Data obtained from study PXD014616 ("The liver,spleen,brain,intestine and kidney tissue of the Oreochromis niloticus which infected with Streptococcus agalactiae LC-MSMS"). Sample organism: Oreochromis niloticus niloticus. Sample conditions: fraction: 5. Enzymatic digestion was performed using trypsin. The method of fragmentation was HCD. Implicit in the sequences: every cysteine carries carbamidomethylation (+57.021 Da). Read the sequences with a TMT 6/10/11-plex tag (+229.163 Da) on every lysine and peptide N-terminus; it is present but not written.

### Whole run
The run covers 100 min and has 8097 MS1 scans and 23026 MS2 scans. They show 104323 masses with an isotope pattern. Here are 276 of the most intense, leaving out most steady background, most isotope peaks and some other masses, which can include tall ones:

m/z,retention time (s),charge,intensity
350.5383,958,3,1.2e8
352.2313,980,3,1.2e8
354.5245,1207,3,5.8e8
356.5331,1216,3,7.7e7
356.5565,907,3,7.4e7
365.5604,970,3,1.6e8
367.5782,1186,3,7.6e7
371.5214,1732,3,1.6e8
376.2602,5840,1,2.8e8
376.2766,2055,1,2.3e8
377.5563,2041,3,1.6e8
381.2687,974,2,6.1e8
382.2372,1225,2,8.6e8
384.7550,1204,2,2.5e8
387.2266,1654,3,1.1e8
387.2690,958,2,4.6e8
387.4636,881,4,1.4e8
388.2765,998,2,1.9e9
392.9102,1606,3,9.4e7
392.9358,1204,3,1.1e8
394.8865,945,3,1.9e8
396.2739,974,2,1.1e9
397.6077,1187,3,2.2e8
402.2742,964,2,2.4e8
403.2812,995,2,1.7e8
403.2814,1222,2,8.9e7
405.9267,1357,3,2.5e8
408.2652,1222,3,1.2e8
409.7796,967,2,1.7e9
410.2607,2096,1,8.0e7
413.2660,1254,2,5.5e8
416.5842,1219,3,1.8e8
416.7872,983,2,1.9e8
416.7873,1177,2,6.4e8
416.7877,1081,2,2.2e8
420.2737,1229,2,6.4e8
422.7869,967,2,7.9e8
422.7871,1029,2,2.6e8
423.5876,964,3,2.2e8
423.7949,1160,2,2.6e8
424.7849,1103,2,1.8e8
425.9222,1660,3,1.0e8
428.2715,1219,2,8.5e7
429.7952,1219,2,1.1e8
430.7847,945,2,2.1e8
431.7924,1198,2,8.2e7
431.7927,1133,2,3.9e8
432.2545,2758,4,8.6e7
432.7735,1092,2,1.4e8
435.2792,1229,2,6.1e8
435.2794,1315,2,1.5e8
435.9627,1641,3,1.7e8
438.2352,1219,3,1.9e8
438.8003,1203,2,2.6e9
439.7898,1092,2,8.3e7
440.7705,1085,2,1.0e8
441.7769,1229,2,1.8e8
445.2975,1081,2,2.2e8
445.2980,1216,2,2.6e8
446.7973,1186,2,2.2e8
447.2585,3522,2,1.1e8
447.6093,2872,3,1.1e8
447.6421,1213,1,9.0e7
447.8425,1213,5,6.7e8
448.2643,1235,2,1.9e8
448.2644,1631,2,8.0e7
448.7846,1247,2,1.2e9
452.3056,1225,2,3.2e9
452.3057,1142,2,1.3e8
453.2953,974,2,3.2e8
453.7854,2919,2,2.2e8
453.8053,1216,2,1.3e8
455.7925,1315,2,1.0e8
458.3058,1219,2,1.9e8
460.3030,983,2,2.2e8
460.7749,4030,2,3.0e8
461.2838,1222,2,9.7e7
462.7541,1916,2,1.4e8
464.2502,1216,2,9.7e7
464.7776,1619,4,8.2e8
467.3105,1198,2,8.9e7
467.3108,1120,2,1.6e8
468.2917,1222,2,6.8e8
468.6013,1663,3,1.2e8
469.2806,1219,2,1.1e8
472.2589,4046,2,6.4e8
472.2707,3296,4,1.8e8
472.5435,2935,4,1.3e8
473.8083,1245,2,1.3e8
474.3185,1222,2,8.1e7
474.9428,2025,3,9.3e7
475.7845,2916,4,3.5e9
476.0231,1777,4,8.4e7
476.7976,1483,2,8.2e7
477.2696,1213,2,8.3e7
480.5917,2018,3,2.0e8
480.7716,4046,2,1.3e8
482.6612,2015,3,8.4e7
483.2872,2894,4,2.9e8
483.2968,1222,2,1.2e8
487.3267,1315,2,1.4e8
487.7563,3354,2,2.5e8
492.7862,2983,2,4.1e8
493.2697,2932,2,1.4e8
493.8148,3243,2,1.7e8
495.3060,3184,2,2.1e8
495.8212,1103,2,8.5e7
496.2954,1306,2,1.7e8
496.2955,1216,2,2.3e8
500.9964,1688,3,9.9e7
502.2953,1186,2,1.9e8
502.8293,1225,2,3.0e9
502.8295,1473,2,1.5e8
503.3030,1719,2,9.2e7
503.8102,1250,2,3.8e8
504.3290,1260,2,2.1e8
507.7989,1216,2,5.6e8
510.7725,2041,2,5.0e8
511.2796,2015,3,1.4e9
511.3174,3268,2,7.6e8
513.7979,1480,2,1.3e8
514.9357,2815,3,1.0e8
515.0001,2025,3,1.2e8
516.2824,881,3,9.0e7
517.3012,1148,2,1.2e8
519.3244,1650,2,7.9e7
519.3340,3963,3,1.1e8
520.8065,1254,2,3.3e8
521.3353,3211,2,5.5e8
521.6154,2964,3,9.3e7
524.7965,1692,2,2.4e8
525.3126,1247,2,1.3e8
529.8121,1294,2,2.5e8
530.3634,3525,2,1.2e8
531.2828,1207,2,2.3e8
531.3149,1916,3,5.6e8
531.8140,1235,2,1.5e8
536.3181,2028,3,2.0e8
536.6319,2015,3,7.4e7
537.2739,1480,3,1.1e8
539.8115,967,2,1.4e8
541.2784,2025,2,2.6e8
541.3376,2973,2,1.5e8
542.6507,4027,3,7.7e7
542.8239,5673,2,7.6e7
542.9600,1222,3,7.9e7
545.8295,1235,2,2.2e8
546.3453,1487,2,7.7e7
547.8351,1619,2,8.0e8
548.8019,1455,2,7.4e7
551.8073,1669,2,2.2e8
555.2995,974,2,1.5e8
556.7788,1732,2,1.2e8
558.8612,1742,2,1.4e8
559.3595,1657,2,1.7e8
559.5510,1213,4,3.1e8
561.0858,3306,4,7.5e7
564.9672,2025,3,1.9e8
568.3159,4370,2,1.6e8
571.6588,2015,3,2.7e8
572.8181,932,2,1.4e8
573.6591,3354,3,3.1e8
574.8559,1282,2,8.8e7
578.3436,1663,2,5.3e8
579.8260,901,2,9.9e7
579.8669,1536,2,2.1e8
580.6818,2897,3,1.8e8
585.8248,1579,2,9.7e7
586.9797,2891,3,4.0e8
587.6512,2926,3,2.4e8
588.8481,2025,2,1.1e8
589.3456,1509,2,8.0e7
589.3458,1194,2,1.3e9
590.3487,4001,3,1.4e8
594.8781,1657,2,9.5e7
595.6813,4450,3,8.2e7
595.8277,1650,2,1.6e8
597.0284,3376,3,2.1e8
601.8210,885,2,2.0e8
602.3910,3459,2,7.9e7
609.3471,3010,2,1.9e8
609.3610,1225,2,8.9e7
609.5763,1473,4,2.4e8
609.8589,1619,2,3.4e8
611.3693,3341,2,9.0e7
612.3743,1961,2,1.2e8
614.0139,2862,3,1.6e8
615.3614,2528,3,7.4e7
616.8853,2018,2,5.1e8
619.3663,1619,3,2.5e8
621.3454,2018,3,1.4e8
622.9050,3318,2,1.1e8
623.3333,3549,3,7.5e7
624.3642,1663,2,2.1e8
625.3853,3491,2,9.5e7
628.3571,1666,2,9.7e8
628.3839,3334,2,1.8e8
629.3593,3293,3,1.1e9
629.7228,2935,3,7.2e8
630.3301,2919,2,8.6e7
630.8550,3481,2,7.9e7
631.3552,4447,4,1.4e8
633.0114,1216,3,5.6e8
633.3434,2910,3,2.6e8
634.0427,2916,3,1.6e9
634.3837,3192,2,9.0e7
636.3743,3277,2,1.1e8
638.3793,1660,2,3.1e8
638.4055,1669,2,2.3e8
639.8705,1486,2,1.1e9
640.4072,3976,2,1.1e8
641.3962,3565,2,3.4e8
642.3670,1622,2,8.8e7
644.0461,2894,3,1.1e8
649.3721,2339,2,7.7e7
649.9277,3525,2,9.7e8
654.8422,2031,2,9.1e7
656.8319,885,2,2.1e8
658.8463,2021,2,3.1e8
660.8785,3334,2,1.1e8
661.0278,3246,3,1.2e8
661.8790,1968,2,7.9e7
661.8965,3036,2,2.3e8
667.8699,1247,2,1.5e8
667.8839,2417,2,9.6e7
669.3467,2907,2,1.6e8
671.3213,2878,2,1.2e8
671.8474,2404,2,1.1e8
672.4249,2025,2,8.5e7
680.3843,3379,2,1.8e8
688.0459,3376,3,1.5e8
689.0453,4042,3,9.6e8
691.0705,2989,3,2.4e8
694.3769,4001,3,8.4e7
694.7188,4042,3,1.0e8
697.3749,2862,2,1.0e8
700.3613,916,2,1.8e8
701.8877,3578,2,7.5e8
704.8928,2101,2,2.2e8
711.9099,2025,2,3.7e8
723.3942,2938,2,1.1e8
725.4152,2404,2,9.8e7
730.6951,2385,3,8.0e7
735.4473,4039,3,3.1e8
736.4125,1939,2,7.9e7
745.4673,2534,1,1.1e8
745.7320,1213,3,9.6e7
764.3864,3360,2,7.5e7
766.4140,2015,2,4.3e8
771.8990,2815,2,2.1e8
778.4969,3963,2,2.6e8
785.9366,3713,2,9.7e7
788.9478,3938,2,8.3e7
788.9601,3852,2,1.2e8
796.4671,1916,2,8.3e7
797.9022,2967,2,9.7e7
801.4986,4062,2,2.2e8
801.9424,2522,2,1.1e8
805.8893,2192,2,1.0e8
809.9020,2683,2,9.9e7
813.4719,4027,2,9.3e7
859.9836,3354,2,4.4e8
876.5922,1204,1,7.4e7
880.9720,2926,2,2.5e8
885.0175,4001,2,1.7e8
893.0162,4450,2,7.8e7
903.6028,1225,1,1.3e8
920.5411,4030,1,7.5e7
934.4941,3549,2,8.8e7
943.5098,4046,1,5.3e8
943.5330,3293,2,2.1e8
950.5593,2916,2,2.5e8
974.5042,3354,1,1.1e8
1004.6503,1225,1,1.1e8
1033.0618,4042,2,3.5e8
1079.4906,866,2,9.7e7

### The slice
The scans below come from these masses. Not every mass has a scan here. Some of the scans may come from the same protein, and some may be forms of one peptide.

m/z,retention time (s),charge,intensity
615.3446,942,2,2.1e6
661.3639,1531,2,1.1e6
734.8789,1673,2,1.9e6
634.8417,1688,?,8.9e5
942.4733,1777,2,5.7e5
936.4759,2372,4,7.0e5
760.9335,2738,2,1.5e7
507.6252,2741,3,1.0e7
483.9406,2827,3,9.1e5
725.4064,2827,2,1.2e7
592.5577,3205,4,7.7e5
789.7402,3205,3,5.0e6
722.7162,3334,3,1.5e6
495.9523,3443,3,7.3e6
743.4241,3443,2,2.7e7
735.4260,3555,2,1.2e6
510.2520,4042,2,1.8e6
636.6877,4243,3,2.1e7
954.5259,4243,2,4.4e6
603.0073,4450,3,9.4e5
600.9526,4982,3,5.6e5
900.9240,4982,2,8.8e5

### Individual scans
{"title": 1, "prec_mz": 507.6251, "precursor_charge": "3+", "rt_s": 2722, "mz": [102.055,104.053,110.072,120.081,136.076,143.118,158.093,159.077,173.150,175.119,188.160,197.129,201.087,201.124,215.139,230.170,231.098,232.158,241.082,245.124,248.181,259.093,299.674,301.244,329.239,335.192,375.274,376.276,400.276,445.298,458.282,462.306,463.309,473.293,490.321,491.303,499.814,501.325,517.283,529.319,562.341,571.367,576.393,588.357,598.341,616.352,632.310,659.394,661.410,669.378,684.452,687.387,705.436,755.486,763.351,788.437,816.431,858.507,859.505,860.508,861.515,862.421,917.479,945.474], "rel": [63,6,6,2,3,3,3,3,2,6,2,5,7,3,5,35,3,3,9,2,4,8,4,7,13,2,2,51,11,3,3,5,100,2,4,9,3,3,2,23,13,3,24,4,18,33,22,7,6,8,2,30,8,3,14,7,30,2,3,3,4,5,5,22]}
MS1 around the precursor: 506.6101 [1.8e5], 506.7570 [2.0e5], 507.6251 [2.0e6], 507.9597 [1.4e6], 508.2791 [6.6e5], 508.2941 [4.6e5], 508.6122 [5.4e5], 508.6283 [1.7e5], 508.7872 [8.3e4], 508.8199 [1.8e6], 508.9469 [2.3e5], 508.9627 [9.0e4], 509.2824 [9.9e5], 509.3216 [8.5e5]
Rank 1: VAESAEELSK, probability 0.99
Source protein: ARF GTPase 5 (ARF5, I3JL29)
Fragment assignments:
102.055  imm. E
159.077  int. SA
201.087  int. AE
201.124  int. LS
230.170  tag ion
231.098  int. EE-CO
232.158  y2 2+
241.082  int. EE-H2O
259.093  int. EE
301.244  a1
329.239  b1
376.276  y1
400.276  b2
445.298  y2-H2O
463.309  y2
501.325  a3
529.319  b3
576.393  y3
588.357  a4
598.341  b4-H2O
616.352  b4
659.394  a5
669.378  b5-H2O
687.387  b5
705.436  y4
788.437  a6
816.431  b6
917.479  a7
945.474  b7

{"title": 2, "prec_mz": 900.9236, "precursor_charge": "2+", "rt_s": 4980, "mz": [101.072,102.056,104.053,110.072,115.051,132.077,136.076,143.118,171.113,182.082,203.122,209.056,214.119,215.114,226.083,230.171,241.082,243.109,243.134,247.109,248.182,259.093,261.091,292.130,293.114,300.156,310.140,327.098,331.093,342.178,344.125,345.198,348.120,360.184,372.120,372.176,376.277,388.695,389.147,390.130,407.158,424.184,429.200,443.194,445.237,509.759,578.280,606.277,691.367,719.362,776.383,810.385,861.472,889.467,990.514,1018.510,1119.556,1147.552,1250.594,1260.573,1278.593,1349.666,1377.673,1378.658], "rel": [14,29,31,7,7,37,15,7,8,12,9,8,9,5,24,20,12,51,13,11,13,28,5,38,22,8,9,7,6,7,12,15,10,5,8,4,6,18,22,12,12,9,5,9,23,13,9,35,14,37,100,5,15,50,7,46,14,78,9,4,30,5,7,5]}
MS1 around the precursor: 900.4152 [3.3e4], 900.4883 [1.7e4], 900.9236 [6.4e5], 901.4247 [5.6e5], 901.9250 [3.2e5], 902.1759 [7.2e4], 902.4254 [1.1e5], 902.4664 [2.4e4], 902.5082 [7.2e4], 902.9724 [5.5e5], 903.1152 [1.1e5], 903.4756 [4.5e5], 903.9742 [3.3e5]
Rank 1: DTCLGLEEMVNQY, probability 0.99
Source protein: Complement C3 (LOC100700974, A0A669BCM3)
Fragment assignments:
101.072  imm. Q
102.056  imm. E
104.053  imm. M
136.076  imm. Y
143.118  int. LG-CO
171.113  int. LG
182.082  y1
214.119  int. VN
215.114  int. NQ-CO
230.171  tag ion
241.082  int. EE-H2O
243.109  int. NQ
243.134  int. LE
259.093  int. EE
261.091  int. EM
292.130  y2-H2O
293.114  y2-NH3
300.156  int. GLE
310.140  y2
342.178  int. VNQ
345.198  b1
372.176  int. LEE
407.158  y3-NH3
424.184  y3
429.200  int. GLEE
578.280  a3
606.277  b3
691.367  a4
719.362  b4
776.383  b5
861.472  a6
889.467  b6
990.514  a7
1018.510  b7
1119.556  a8
1147.552  b8
1250.594  a9
1260.573  b9-H2O
1278.593  b9
1349.666  a10
1377.673  b10

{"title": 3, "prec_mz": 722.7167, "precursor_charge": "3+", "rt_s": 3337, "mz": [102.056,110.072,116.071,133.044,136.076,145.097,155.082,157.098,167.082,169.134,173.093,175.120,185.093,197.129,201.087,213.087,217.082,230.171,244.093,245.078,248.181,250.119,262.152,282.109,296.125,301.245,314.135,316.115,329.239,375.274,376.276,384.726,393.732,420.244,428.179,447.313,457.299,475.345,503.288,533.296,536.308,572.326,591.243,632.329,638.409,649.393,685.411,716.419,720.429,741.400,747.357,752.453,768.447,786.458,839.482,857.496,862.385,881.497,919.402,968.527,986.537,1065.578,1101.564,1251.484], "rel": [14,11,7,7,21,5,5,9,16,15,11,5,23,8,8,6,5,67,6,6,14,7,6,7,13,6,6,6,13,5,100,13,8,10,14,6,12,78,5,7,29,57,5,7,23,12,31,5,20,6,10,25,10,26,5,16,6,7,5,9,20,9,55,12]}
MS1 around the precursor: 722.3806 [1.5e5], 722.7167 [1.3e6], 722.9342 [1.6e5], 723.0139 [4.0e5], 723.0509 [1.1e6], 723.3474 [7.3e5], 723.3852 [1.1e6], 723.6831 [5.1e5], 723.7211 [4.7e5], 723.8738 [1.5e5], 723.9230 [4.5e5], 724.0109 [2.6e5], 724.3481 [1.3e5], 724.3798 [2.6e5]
Rank 1: VQDITAEDPSENYVK, probability 0.99
Source protein: Histone acetyltransferase type B catalytic subunit (HAT1, A0A669DJZ7)
Fragment assignments:
102.056  imm. E
136.076  imm. Y
145.097  int. TA-CO
155.082  int. TA-H2O
157.098  int. PS-CO
167.082  int. PS-H2O
173.093  int. TA
185.093  int. PS
201.087  int. AE
213.087  int. DP
217.082  int. SE
230.171  tag ion
244.093  int. QD
245.078  int. ED
296.125  int. PSE-H2O
301.245  a1
314.135  int. PSE
316.115  int. AED
329.239  b1
376.276  y1
428.179  int. PSEN
457.299  b2
475.345  y2
533.296  y7 2+
572.326  b3
591.243  int. PSENY
638.409  y3
685.411  b4
752.453  y4
768.447  b5-H2O
786.458  b5
839.482  b6-H2O
857.496  b6
881.497  y5
968.527  y6
986.537  b7
1065.578  y7
1101.564  b8

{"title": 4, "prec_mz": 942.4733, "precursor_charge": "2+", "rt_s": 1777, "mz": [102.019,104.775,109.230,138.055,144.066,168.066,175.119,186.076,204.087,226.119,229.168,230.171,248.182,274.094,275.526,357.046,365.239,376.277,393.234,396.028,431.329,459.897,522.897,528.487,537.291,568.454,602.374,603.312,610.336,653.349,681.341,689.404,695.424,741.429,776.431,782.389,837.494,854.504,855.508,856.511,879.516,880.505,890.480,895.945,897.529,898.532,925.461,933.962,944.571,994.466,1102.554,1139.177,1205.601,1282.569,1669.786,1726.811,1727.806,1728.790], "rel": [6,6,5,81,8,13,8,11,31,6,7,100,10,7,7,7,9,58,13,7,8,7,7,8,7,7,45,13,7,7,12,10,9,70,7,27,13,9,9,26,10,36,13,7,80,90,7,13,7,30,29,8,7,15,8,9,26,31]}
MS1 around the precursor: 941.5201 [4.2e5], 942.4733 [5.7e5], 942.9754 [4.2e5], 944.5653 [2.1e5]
Rank 1: YGSGSTPDNSSPEK, probability 0.99
Source protein: RNA polymerase-associated protein RTF1 homolog (RTF1, A0A669DJL4)
Fragment assignments:
230.171  tag ion
365.239  a1
376.277  y1
393.234  b1
537.291  b3
602.374  y3
653.349  a5
681.341  b5
689.404  y4
776.431  y5
782.389  b6
890.480  y6
933.962  precursor-NH3 2+
994.466  b8
1102.554  y8
1282.569  b11

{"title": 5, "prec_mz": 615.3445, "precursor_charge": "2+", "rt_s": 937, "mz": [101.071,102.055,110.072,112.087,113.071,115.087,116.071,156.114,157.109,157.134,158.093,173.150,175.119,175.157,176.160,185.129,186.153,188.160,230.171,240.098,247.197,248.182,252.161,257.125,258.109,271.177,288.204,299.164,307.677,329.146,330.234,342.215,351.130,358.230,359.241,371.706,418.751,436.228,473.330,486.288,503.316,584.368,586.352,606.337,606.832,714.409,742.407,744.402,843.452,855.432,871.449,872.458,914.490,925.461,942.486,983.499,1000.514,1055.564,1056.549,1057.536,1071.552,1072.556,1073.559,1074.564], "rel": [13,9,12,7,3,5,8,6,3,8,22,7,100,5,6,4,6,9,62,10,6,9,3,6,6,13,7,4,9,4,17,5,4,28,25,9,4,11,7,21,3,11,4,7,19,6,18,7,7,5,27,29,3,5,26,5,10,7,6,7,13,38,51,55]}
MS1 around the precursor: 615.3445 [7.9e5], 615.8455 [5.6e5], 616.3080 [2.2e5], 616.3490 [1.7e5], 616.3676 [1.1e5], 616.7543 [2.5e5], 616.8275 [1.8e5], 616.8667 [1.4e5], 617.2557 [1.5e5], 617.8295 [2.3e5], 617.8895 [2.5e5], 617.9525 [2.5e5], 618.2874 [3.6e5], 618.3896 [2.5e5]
Rank 1: QQQQEALR, probability 0.99
Source protein: GRB10 interacting GYF protein 2 (GIGYF2, I3JTY0)
Fragment assignments:
101.071  imm. Q
102.055  imm. E
112.087  imm. R-NH3
157.109  y1-H2O
157.134  int. AL-CO
158.093  y1-NH3
175.119  y1
185.129  int. AL
230.171  tag ion
240.098  int. QE-H2O
257.125  int. QQ
258.109  int. QE
271.177  y2-NH3
288.204  y2
329.146  int. QEA
330.234  a1
342.215  y3-NH3
358.230  b1
359.241  y3
486.288  b2
586.352  a3
606.337  precursor-H2O 2+
606.832  precursor-NH3 2+
714.409  a4
742.407  b4
744.402  y6
843.452  a5
855.432  y7-NH3
871.449  b5
872.458  y7
914.490  a6
925.461  b6-NH3
942.486  b6
1055.564  b7

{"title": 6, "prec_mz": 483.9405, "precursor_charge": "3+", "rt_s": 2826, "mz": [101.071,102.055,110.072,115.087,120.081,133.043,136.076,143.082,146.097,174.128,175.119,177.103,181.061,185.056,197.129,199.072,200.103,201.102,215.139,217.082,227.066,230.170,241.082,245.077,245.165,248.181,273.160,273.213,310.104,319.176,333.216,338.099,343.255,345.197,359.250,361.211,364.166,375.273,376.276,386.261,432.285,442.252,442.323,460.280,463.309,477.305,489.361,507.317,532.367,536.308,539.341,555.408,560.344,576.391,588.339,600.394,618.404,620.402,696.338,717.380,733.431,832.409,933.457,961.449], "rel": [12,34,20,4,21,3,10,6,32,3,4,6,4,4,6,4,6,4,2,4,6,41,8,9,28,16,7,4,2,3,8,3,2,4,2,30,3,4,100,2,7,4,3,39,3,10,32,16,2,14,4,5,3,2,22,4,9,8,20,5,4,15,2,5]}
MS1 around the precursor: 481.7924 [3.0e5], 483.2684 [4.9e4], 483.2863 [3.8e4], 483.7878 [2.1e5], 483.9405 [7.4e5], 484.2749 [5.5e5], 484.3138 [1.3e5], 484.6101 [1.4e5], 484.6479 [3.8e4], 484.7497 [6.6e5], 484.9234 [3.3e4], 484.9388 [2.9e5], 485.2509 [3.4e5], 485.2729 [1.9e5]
Rank 1: MVQEDELK, probability 0.99
Source protein: ARF GTPase 5 (ARF5, I3JL29)
Fragment assignments:
101.071  imm. Q
102.055  imm. E
217.082  int. ED-CO
227.066  int. ED-H2O
230.170  tag ion
245.077  int. ED
333.216  a1
359.250  y1-NH3
361.211  b1
376.276  y1
432.285  a2
460.280  b2
489.361  y2
560.344  a3
588.339  b3
600.394  y3-H2O
618.404  y3
717.380  b4
733.431  y4
832.409  b5
933.457  a6
961.449  b6

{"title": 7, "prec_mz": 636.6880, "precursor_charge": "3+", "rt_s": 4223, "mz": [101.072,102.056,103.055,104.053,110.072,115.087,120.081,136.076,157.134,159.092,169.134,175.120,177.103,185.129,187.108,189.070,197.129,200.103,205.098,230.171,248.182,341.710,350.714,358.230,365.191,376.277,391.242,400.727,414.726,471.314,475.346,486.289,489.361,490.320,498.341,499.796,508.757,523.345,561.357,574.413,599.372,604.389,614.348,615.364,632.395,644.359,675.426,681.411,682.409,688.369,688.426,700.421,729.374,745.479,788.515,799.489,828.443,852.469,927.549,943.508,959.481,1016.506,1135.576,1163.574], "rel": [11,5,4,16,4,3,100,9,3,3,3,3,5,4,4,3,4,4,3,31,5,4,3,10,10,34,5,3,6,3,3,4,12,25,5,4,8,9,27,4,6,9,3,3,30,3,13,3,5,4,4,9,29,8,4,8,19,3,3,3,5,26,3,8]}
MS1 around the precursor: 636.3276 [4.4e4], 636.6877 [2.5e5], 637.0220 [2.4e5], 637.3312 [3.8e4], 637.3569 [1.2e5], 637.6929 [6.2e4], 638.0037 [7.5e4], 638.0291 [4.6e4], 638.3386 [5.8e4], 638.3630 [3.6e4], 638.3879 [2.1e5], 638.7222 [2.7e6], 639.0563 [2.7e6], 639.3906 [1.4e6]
Rank 1: QQQDVMGFLAANK, probability 0.99
Source protein: SH3 domain-binding glutamic acid-rich-like protein 1 (SH3BGRL, A0A669F260)
Fragment assignments:
101.072  imm. Q
104.053  imm. M
120.081  imm. F
157.134  int. LA-CO
177.103  int. GF-CO
185.129  int. LA
189.070  int. MG
205.098  int. GF
230.171  tag ion
358.230  b1
376.277  y1
486.289  b2
490.320  y2
561.357  y3
614.348  b3
615.364  y4-NH3
632.395  y4
729.374  b4
745.479  y5
828.443  b5
959.481  b6
1016.506  b7
1135.576  a8
1163.574  b8

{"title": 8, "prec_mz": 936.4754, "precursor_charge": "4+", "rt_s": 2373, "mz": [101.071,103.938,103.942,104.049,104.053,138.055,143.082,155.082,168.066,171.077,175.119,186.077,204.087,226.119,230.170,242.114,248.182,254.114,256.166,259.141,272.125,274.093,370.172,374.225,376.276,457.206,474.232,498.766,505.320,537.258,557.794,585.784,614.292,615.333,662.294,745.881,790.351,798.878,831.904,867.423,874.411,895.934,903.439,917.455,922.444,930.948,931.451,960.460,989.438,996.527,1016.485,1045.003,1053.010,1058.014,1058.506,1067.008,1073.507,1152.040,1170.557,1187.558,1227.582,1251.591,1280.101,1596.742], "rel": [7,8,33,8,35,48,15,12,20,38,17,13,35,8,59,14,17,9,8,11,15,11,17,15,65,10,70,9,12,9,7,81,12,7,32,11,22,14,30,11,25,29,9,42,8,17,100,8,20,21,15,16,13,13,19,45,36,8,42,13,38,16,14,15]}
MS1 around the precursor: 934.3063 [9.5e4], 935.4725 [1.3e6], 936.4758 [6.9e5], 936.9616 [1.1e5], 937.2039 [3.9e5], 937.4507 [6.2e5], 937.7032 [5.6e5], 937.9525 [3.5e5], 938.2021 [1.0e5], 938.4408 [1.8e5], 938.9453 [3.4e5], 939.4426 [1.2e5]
Rank 1: unidentified

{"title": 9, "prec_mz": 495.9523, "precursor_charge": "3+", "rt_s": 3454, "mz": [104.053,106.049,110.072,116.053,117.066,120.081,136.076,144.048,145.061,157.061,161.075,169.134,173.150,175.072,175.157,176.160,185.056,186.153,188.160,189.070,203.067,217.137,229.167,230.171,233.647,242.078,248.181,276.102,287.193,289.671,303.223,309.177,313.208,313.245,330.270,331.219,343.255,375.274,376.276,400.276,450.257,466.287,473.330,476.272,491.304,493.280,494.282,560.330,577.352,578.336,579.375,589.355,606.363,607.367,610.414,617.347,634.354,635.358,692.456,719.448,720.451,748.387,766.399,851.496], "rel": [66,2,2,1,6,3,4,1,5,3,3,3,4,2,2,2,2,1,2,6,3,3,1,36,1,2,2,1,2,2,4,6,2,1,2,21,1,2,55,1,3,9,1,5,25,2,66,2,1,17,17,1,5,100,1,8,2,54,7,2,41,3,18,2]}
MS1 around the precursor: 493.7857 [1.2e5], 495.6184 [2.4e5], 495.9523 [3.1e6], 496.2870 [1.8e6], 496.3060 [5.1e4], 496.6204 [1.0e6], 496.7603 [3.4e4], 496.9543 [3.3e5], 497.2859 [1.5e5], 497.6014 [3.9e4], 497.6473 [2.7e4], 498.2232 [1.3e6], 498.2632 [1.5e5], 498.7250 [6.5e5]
Rank 1: TYLIMGSDK, probability 0.99
Source protein: Complement C3 (LOC100700974, A0A669BCM3)
Fragment assignments:
104.053  imm. M
117.066  int. GS-CO
136.076  imm. Y
145.061  int. GS
161.075  int. MG-CO
175.072  int. SD-CO
185.056  int. SD-H2O
189.070  int. MG
203.067  int. SD
230.171  tag ion
276.102  int. MGS
289.671  y3 2+
303.223  a1
309.177  y4-H2O 2+
331.219  b1
376.276  y1
466.287  a2
476.272  b2-H2O
491.304  y2
494.282  b2
560.330  y3-H2O
578.336  y3
579.375  a3
589.355  b3-H2O
607.367  b3
617.347  y4-H2O
635.358  y4
692.456  a4
720.451  b4
748.387  y5-H2O
766.399  y5
851.496  b5

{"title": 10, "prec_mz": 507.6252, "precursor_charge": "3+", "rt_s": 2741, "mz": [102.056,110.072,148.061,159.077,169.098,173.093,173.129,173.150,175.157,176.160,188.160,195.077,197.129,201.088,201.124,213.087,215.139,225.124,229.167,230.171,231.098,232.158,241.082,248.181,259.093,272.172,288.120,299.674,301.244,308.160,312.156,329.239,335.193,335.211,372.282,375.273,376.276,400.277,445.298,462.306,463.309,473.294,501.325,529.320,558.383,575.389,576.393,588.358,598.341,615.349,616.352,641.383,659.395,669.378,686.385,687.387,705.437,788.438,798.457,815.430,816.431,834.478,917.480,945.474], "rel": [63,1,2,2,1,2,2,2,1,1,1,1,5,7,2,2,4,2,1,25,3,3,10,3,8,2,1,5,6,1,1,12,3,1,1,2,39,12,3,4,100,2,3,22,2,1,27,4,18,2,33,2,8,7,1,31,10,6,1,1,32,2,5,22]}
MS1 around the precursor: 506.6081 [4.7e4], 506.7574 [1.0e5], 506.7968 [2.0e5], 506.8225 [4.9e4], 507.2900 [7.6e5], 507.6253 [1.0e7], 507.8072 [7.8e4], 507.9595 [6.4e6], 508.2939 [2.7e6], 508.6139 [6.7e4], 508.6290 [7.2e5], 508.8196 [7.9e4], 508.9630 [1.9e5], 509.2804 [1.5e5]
Same precursor as scan 1 and at about the same time. Shared peaks include that scan's b5, b6, b7, y1, y2, y2 2+, y3 and y4.
Rank 1: VAESAEELSK, probability 0.99
Source protein: ARF GTPase 5 (ARF5, I3JL29)
Fragment assignments:
102.056  imm. E
159.077  int. SA
173.093  int. AE-CO
173.129  int. LS-CO
201.088  int. AE
201.124  int. LS
230.171  tag ion
231.098  int. EE-CO
232.158  y2 2+
241.082  int. EE-H2O
259.093  int. EE
288.120  int. AES
301.244  a1
329.239  b1
372.282  a2
376.276  y1
400.277  b2
445.298  y2-H2O
463.309  y2
501.325  a3
529.320  b3
558.383  y3-H2O
576.393  y3
588.358  a4
598.341  b4-H2O
616.352  b4
659.395  a5
669.378  b5-H2O
687.387  b5
705.437  y4
788.438  a6
816.431  b6
834.478  y5
917.480  a7
945.474  b7

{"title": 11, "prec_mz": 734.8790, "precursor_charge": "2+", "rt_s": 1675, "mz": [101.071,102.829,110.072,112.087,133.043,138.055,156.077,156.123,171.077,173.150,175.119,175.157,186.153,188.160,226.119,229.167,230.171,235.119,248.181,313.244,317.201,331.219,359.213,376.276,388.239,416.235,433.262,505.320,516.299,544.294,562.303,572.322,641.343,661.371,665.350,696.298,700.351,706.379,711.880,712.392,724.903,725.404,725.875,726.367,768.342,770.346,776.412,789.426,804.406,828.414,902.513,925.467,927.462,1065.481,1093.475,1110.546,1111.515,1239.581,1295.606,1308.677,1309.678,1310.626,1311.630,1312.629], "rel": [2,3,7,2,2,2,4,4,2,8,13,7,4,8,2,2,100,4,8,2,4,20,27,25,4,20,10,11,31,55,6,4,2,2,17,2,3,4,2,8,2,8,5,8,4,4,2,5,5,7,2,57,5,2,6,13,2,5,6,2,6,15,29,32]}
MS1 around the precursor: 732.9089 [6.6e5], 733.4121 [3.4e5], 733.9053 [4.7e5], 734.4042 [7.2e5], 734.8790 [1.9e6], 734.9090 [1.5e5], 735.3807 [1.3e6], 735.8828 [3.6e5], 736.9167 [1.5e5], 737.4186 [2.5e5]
Rank 1: EGQPYCEK, probability 0.99
Source protein: Paxillin (PXN, A0A669EFG9)
Fragment assignments:
101.071  imm. Q
133.043  imm. C(cam)
226.119  int. QP
230.171  tag ion
331.219  a1
359.213  b1
376.276  y1
388.239  a2
416.235  b2
505.320  y2
516.299  a3
544.294  b3
641.343  b4
665.350  y3
725.875  precursor-H2O 2+
726.367  precursor-NH3 2+
776.412  a5
804.406  b5
828.414  y4
925.467  y5
1093.475  b7
1110.546  y7

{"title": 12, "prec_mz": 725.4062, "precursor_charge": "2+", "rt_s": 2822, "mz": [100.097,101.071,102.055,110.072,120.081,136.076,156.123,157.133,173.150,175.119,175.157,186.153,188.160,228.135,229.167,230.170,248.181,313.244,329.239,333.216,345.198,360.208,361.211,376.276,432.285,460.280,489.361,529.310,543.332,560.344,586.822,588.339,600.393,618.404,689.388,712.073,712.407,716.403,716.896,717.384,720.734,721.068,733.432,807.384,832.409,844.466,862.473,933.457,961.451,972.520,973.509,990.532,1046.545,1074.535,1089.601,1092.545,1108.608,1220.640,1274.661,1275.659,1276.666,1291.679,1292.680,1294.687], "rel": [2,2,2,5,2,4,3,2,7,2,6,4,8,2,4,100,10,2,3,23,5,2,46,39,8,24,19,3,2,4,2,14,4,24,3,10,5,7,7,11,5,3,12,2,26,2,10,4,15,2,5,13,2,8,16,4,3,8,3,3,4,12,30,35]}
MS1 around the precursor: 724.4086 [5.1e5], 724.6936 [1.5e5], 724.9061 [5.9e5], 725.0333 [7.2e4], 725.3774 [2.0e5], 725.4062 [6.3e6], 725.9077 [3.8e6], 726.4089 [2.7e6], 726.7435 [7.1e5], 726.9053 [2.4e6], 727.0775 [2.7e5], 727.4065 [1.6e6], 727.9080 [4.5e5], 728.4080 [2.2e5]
Same neutral mass as scan 6, at another charge and at about the same time. Shared peaks include scan 6's b3, b4, b5, b6, y1, y2, y3 and y4.
Rank 1: MVQEDELK, probability 0.99
Source protein: ARF GTPase 5 (ARF5, I3JL29)
Fragment assignments:
101.071  imm. Q
102.055  imm. E
228.135  int. VQ
230.170  tag ion
333.216  a1
361.211  b1
376.276  y1
432.285  a2
460.280  b2
489.361  y2
560.344  a3
588.339  b3
600.393  y3-H2O
618.404  y3
689.388  a4
716.403  precursor-H2O 2+
716.896  precursor-NH3 2+
717.384  b4
733.432  y4
832.409  b5
844.466  y5-H2O
862.473  y5
933.457  a6
961.451  b6
972.520  y6-H2O
973.509  y6-NH3
990.532  y6
1046.545  a7
1074.535  b7
1089.601  y7

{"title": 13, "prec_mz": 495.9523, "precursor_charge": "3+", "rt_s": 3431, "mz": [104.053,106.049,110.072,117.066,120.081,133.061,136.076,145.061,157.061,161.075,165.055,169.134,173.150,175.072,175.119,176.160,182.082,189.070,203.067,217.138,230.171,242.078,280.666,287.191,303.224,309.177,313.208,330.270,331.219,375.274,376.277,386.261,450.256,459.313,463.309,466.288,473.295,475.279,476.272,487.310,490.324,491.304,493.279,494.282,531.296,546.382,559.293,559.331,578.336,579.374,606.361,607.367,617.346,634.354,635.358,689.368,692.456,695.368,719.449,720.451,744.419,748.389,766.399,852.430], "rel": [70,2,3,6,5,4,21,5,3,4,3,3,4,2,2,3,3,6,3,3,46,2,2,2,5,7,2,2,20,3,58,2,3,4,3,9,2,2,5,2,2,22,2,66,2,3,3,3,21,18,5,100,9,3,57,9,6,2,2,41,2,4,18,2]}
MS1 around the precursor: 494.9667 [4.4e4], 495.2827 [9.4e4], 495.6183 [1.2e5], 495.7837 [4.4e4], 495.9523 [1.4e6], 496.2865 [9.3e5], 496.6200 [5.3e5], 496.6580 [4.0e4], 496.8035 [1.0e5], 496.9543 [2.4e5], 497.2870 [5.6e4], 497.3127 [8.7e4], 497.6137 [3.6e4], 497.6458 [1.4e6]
Same precursor as scan 9 and at about the same time. The peaks in common include scan 9's b2, b3, b4, y1, y2, y3, y4 and y5.
Rank 1: TYLIMGSDK, probability 0.99
Source protein: Complement C3 (LOC100700974, A0A669BCM3)
Fragment assignments:
104.053  imm. M
117.066  int. GS-CO
136.076  imm. Y
145.061  int. GS
161.075  int. MG-CO
175.072  int. SD-CO
189.070  int. MG
203.067  int. SD
230.171  tag ion
280.666  y3-H2O 2+
303.224  a1
309.177  y4-H2O 2+
331.219  b1
376.277  y1
466.288  a2
473.295  y2-H2O
476.272  b2-H2O
491.304  y2
494.282  b2
578.336  y3
579.374  a3
607.367  b3
617.346  y4-H2O
635.358  y4
692.456  a4
720.451  b4
748.389  y5-H2O
766.399  y5

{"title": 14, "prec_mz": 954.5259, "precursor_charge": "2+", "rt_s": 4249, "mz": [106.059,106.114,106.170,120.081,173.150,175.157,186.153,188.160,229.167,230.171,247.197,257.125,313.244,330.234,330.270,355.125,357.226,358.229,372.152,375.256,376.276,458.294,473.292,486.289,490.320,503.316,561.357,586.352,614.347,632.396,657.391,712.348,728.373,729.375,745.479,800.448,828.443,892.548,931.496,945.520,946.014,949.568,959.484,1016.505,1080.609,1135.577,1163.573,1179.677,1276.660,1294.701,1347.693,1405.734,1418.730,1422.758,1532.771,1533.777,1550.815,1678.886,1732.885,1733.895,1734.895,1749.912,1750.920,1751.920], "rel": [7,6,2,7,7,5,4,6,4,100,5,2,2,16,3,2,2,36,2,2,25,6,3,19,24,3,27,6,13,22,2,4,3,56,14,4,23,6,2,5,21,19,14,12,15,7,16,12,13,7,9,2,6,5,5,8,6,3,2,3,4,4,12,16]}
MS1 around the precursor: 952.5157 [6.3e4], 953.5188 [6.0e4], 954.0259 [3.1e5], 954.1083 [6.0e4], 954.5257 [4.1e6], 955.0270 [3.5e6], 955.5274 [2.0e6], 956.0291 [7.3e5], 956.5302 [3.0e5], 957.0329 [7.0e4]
Same neutral mass as scan 7, in a different charge state and at about the same time. Shared peaks include scan 7's b6, b7, b8, y1, y2, y3, y4 and y5.
Rank 1: QQQDVMGFLAANK, probability 0.99
Source protein: SH3 domain-binding glutamic acid-rich-like protein 1 (SH3BGRL, A0A669F260)
Fragment assignments:
120.081  imm. F
230.171  tag ion
257.125  int. QQ
330.234  a1
358.229  b1
372.152  int. QQD
376.276  y1
458.294  a2
473.292  y2-NH3
486.289  b2
490.320  y2
561.357  y3
586.352  a3
614.347  b3
632.396  y4
712.348  b4-NH3
729.375  b4
745.479  y5
800.448  a5
828.443  b5
892.548  y6
945.520  precursor-H2O 2+
946.014  precursor-NH3 2+
949.568  y7
959.484  b6
1016.505  b7
1080.609  y8
1135.577  a8
1163.573  b8
1179.677  y9
1276.660  b9
1294.701  y10
1347.693  b10
1405.734  y11-NH3
1418.730  b11
1422.758  y11
1532.771  b12
1533.777  b12 isotope
1550.815  y12

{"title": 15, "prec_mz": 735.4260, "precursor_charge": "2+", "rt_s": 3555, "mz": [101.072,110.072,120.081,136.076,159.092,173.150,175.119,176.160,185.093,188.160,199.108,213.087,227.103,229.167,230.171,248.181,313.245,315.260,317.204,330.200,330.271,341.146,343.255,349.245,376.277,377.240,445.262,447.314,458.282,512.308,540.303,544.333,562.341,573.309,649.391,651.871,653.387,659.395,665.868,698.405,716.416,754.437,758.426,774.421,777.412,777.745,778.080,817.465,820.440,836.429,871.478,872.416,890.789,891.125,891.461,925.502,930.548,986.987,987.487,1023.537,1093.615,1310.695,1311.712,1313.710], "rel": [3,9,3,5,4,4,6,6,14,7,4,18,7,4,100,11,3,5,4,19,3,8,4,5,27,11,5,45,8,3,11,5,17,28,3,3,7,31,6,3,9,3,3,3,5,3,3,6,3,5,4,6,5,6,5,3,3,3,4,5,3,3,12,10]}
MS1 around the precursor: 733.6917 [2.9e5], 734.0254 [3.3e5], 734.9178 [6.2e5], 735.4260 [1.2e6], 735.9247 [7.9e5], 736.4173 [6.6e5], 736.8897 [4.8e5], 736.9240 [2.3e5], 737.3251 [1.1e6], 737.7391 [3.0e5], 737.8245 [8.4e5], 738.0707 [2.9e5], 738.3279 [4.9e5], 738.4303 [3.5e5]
Rank 1: FYLTGPDAK, probability 0.99
Source protein: Sarcosine dehydrogenase, mitochondrial (SARDH, A0A669CEX4)
Fragment assignments:
120.081  imm. F
136.076  imm. Y
230.171  tag ion
330.200  y4 2+
341.146  int. GPDA
349.245  a1
376.277  y1
377.240  b1
447.314  y2
512.308  a2
540.303  b2
544.333  y3-H2O
562.341  y3
653.387  b3
659.395  y4
698.405  y5-H2O
716.416  y5
754.437  b4
817.465  y6
930.548  y7
1023.537  b7
1093.615  y8

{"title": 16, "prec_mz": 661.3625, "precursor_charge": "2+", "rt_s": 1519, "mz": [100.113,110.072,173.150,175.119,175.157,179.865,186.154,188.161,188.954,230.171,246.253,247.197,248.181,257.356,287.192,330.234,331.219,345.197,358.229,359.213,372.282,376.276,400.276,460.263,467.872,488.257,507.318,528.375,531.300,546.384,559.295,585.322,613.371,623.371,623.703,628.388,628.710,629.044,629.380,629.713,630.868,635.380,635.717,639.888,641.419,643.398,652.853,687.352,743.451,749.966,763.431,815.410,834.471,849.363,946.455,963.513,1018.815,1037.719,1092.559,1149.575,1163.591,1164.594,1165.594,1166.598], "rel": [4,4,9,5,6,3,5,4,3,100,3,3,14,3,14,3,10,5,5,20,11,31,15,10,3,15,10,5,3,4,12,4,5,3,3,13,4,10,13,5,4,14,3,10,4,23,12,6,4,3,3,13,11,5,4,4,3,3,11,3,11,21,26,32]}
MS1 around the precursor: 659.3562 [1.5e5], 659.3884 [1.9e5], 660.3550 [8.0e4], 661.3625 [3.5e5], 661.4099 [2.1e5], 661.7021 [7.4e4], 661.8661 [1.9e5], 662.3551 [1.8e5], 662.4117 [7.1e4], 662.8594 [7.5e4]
Rank 1: EEAQQMK, probability 0.99
Source protein: GRB10 interacting GYF protein 2 (GIGYF2, I3JTY0)
Fragment assignments:
230.171  tag ion
331.219  a1
359.213  b1
376.276  y1
460.263  a2
488.257  b2
507.318  y2
531.300  a3
559.295  b3
635.380  y3
652.853  precursor-NH3 2+
687.352  b4
763.431  y4
815.410  b5
834.471  y5
946.455  b6
963.513  y6

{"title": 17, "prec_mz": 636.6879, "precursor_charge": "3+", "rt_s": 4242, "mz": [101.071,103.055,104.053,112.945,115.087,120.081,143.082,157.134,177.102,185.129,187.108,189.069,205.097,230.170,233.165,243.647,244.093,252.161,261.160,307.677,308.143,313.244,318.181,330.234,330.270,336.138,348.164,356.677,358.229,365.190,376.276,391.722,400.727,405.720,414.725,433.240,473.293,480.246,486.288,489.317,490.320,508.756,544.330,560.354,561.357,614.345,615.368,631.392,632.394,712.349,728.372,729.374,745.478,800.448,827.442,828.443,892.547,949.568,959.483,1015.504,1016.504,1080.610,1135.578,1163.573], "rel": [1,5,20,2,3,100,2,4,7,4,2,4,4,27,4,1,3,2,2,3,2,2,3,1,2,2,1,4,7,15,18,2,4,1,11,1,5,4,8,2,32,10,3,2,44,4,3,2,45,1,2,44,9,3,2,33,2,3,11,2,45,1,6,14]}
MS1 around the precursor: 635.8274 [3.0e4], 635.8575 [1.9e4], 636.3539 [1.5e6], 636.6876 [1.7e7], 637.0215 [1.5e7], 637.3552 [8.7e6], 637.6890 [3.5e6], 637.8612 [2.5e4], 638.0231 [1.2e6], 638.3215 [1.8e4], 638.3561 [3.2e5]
Same precursor as scan 7 and at about the same time. The peaks in common include that scan's b6, b7, b8, y1, y2, y3, y4 and y5.
Rank 1: QQQDVMGFLAANK, probability 0.99
Source protein: SH3 domain-binding glutamic acid-rich-like protein 1 (SH3BGRL, A0A669F260)
Fragment assignments:
101.071  imm. Q
104.053  imm. M
115.087  int. AA-CO
120.081  imm. F
143.082  int. AA
157.134  int. LA-CO
177.102  int. GF-CO
185.129  int. LA
189.069  int. MG
205.097  int. GF
230.170  tag ion
233.165  int. FL-CO
244.093  int. QD
261.160  int. FL
318.181  int. GFL
330.234  a1
336.138  int. MGF
358.229  b1
376.276  y1
473.293  y2-NH3
486.288  b2
490.320  y2
544.330  y3-NH3
561.357  y3
614.345  b3
615.368  y4-NH3
632.394  y4
712.349  b4-NH3
729.374  b4
745.478  y5
800.448  a5
828.443  b5
892.547  y6
949.568  y7
959.483  b6
1016.504  b7
1080.610  y8
1135.578  a8
1163.573  b8

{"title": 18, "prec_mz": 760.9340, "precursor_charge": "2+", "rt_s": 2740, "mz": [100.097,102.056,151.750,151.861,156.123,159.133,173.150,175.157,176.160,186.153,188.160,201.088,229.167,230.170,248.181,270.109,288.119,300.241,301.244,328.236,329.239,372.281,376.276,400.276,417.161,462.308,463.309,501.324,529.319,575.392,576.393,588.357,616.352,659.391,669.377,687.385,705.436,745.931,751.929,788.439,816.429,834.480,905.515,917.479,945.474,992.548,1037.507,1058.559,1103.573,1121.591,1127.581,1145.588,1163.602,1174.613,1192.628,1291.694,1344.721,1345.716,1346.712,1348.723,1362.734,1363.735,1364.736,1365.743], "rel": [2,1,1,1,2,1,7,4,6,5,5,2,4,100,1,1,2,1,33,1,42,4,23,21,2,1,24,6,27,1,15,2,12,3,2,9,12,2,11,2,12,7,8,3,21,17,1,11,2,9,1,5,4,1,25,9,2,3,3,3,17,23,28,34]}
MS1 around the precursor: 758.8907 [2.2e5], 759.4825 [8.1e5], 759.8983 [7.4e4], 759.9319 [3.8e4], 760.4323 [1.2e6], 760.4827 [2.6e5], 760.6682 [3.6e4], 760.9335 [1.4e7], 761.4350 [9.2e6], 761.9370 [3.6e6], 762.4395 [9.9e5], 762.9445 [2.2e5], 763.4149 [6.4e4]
The same neutral mass as scan 1, in a different charge state and at about the same time. Shared peaks include that scan's b4, b5, b6, b7, y1, y2, y3 and y4.
Rank 1: VAESAEELSK, probability 0.99
Source protein: ARF GTPase 5 (ARF5, I3JL29)
Fragment assignments:
102.056  imm. E
201.088  int. AE
230.170  tag ion
270.109  int. AES-H2O
288.119  int. AES
301.244  a1
329.239  b1
372.281  a2
376.276  y1
400.276  b2
417.161  int. ESAE
463.309  y2
501.324  a3
529.319  b3
576.393  y3
588.357  a4
616.352  b4
659.391  a5
669.377  b5-H2O
687.385  b5
705.436  y4
751.929  precursor-H2O 2+
788.439  a6
816.429  b6
834.480  y5
905.515  y6
917.479  a7
945.474  b7
992.548  y7
1058.559  b8
1103.573  y8-H2O
1121.591  y8
1127.581  b9-H2O
1145.588  b9
1174.613  y9-H2O
1192.628  y9

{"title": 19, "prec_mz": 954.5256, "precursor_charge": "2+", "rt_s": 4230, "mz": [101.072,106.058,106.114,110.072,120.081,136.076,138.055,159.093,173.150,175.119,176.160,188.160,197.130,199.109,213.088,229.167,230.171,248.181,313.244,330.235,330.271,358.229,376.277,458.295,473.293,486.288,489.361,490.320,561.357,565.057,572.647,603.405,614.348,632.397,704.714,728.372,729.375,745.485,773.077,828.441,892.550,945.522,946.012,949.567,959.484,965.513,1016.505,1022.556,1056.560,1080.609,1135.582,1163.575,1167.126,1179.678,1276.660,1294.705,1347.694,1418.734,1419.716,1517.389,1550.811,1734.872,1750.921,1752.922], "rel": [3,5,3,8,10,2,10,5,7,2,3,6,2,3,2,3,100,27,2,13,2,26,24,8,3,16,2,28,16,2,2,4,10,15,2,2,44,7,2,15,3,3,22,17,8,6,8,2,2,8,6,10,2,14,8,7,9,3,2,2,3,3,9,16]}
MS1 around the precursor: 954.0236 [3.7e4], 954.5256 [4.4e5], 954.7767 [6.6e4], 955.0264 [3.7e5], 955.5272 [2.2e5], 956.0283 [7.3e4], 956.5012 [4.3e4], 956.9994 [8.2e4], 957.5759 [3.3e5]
The same precursor as scan 14 and at about the same time. Recurring here: that scan's y4, y5, y6, y7, y8, y9, y10 and y12.
Rank 1: QQQDVMGFLAANK, probability 0.99
Source protein: SH3 domain-binding glutamic acid-rich-like protein 1 (SH3BGRL, A0A669F260)
Fragment assignments:
101.072  imm. Q
120.081  imm. F
230.171  tag ion
330.235  a1
358.229  b1
376.277  y1
458.295  a2
473.293  y2-NH3
486.288  b2
490.320  y2
561.357  y3
614.348  b3
632.397  y4
729.375  b4
745.485  y5
828.441  b5
892.550  y6
945.522  precursor-H2O 2+
946.012  precursor-NH3 2+
949.567  y7
959.484  b6
1016.505  b7
1080.609  y8
1135.582  a8
1163.575  b8
1179.678  y9
1276.660  b9
1294.705  y10
1347.694  b10
1418.734  b11
1550.811  y12

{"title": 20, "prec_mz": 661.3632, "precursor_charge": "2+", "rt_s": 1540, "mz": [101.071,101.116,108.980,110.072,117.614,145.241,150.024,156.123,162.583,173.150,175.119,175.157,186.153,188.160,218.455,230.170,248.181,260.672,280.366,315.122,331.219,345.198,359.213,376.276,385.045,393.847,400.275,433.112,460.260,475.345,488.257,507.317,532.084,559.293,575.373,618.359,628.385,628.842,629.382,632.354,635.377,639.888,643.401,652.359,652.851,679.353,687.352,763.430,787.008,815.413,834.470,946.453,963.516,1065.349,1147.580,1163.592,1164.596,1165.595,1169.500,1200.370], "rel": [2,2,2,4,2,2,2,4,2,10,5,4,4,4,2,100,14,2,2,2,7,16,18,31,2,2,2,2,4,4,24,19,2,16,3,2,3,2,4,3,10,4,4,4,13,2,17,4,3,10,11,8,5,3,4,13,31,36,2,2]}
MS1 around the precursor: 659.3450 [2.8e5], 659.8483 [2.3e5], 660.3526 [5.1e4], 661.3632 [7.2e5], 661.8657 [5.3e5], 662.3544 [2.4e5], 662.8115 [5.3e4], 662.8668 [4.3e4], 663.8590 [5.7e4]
The same precursor as scan 16 and at about the same time. The peaks in common include scan 16's b5, b6, y1, y2, y3, y4, y5 and y6.
Rank 1: EEAQQMK, probability 0.99
Source protein: GRB10 interacting GYF protein 2 (GIGYF2, I3JTY0)
Fragment assignments:
101.071  imm. Q
230.170  tag ion
331.219  a1
359.213  b1
376.276  y1
460.260  a2
488.257  b2
507.317  y2
559.293  b3
635.377  y3
652.359  precursor-H2O 2+
652.851  precursor-NH3 2+
687.352  b4
763.430  y4
815.413  b5
834.470  y5
946.453  b6
963.516  y6

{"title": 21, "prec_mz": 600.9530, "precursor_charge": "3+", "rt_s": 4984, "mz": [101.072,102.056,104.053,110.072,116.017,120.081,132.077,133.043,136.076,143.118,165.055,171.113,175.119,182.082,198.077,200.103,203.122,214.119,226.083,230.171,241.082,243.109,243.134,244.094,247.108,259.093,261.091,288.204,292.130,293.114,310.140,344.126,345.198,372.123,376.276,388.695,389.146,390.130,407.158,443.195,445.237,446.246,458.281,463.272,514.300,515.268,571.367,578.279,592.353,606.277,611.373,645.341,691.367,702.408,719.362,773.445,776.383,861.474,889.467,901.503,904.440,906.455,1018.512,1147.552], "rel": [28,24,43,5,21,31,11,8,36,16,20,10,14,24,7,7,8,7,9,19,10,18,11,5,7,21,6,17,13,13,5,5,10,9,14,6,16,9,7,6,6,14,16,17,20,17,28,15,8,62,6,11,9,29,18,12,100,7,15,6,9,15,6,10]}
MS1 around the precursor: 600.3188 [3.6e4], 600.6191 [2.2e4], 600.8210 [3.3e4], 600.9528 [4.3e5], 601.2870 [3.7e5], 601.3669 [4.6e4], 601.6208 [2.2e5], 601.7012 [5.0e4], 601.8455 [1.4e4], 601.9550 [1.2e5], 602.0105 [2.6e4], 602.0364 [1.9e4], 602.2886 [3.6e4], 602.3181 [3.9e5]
The same neutral mass as scan 2, in a different charge state and at about the same time. The peaks in common include scan 2's b3, b4, b5, b6, b7, b8, y1 and y2.
Rank 1: DTCLGLEEMVNQY, probability 0.99
Source protein: Complement C3 (LOC100700974, A0A669BCM3)
Fragment assignments:
101.072  imm. Q
102.056  imm. E
104.053  imm. M
133.043  imm. C(cam)
136.076  imm. Y
182.082  y1
230.171  tag ion
292.130  y2-H2O
293.114  y2-NH3
310.140  y2
345.198  b1
407.158  y3-NH3
446.246  b2
578.279  a3
606.277  b3
691.367  a4
719.362  b4
776.383  b5
861.474  a6
889.467  b6
1018.512  b7
1147.552  b8

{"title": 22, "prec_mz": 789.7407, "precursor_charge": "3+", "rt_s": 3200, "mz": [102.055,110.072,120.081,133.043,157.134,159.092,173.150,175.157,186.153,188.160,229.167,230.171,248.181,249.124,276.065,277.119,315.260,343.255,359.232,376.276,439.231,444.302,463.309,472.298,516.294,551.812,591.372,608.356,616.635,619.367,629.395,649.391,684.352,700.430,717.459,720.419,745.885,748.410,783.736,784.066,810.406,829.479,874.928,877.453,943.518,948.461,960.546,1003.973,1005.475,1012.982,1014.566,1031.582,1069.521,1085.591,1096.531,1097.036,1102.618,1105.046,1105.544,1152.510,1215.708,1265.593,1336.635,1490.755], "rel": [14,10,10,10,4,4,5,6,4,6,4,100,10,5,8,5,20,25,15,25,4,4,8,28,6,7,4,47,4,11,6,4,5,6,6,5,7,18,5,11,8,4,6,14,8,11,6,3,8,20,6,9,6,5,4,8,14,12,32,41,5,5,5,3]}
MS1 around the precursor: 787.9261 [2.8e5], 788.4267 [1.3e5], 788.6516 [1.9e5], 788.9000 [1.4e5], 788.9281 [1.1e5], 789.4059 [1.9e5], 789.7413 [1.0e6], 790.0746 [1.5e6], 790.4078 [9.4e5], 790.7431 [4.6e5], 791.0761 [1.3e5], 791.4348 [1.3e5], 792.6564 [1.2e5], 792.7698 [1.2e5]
Rank 1: IEFEECDIAANEANRK, probability 0.99
Source protein: SH3 domain-binding glutamic acid-rich-like protein 1 (SH3BGRL, A0A669F260)
Fragment assignments:
102.055  imm. E
120.081  imm. F
133.043  imm. C(cam)
230.171  tag ion
249.124  int. EF-CO
276.065  int. CD
277.119  int. EF
315.260  a1
343.255  b1
359.232  y4 2+
376.276  y1
444.302  a2
472.298  b2
516.294  y7 2+
551.812  y8 2+
591.372  a3
608.356  y9 2+
619.367  b3
629.395  y3-NH3
700.430  y4-NH3
717.459  y4
720.419  a4
745.885  y11 2+
748.410  b4
783.736  precursor-H2O 3+
784.066  precursor-NH3 3+
810.406  y12 2+
829.479  y5-NH3
874.928  y13 2+
877.453  b5
943.518  y6-NH3
948.461  y14 2+
960.546  y6
1003.973  y15-H2O 2+
1012.982  y15 2+
1031.582  y7
1085.591  y8-NH3
1102.618  y8
1152.510  b7
1215.708  y9
1265.593  b8
1336.635  b9
1490.755  y11

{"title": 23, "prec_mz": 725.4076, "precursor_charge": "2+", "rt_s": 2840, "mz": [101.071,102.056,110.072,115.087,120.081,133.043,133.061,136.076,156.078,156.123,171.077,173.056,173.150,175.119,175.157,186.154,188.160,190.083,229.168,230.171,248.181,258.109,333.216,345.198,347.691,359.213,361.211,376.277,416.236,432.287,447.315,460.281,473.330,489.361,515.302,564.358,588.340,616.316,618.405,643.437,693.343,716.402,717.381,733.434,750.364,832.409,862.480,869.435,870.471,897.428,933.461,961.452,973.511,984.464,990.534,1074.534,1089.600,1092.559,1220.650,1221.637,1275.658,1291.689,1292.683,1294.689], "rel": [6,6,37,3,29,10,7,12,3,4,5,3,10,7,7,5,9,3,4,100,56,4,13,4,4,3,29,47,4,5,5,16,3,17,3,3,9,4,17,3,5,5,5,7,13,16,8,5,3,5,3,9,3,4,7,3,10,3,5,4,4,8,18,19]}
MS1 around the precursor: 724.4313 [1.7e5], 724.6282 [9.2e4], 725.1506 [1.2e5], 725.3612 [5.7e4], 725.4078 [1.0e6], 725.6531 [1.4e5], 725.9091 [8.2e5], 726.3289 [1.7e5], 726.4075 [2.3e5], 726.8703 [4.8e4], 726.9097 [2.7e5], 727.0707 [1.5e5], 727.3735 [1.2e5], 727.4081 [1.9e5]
Same neutral mass as scan 6, at another charge and at about the same time. The peaks in common include scan 6's b3, b4, b5, b6, y1, y2, y3 and y4.
Rank 1: MVQEDELK, probability 0.99
Source protein: ARF GTPase 5 (ARF5, I3JL29)
Fragment assignments:
101.071  imm. Q
102.056  imm. E
230.171  tag ion
333.216  a1
361.211  b1
376.277  y1
432.287  a2
460.281  b2
489.361  y2
588.340  b3
618.405  y3
716.402  precursor-H2O 2+
717.381  b4
733.434  y4
832.409  b5
862.480  y5
933.461  a6
961.452  b6
973.511  y6-NH3
990.534  y6
1074.534  b7
1089.600  y7

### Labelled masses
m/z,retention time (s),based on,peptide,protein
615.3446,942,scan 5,QQQQEALR,GIGYF2
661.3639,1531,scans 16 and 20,EEAQQMK,GIGYF2
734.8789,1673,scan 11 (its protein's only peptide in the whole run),EGQPYCEK,PXN (rests on one peptide)
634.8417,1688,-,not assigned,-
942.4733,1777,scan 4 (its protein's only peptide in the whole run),YGSGSTPDNSSPEK,RTF1 (rests on one peptide)
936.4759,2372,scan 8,not assigned,-
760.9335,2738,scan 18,VAESAEELSK,ARF5
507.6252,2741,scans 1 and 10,VAESAEELSK,ARF5
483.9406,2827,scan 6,MVQEDELK,ARF5
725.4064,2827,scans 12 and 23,MVQEDELK,ARF5
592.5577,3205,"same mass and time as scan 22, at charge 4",IEFEECDIAANEANRK,SH3BGRL
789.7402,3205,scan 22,IEFEECDIAANEANRK,SH3BGRL
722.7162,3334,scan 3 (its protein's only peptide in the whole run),VQDITAEDPSENYVK,HAT1 (rests on one peptide)
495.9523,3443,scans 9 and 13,TYLIMGSDK,Complement C3 (A0A669BCM3)
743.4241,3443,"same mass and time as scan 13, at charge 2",TYLIMGSDK,Complement C3 (A0A669BCM3)
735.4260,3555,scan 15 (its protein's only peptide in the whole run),FYLTGPDAK,SARDH (rests on one peptide)
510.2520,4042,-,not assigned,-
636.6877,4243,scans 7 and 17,QQQDVMGFLAANK,SH3BGRL
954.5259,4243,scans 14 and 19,QQQDVMGFLAANK,SH3BGRL
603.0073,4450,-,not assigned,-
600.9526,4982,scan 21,DTCLGLEEMVNQY,Complement C3 (A0A669BCM3)
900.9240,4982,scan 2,DTCLGLEEMVNQY,Complement C3 (A0A669BCM3)

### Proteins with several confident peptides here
- Scans 1, 6, 10, 12, 18 and 23: 2 peptides of ARF GTPase 5 (ARF5, I3JL29). These scans cover residues 197-214 of its 277 residues.
- Scans 2, 9, 13 and 21: 2 peptides of Complement C3 (LOC100700974, A0A669BCM3). These scans cover residues 1591-1599 and 1636-1648 of its 1655 residues.
- Scans 5, 16 and 20: 2 peptides of GRB10 interacting GYF protein 2 (GIGYF2, I3JTY0). These scans cover residues 930-937 and 1043-1049 of its 1334 residues.
- Scans 7, 14, 17, 19 and 22: 2 peptides of SH3 domain-binding glutamic acid-rich-like protein 1 (SH3BGRL, A0A669F260). These scans cover residues 17-45 of its 114 residues.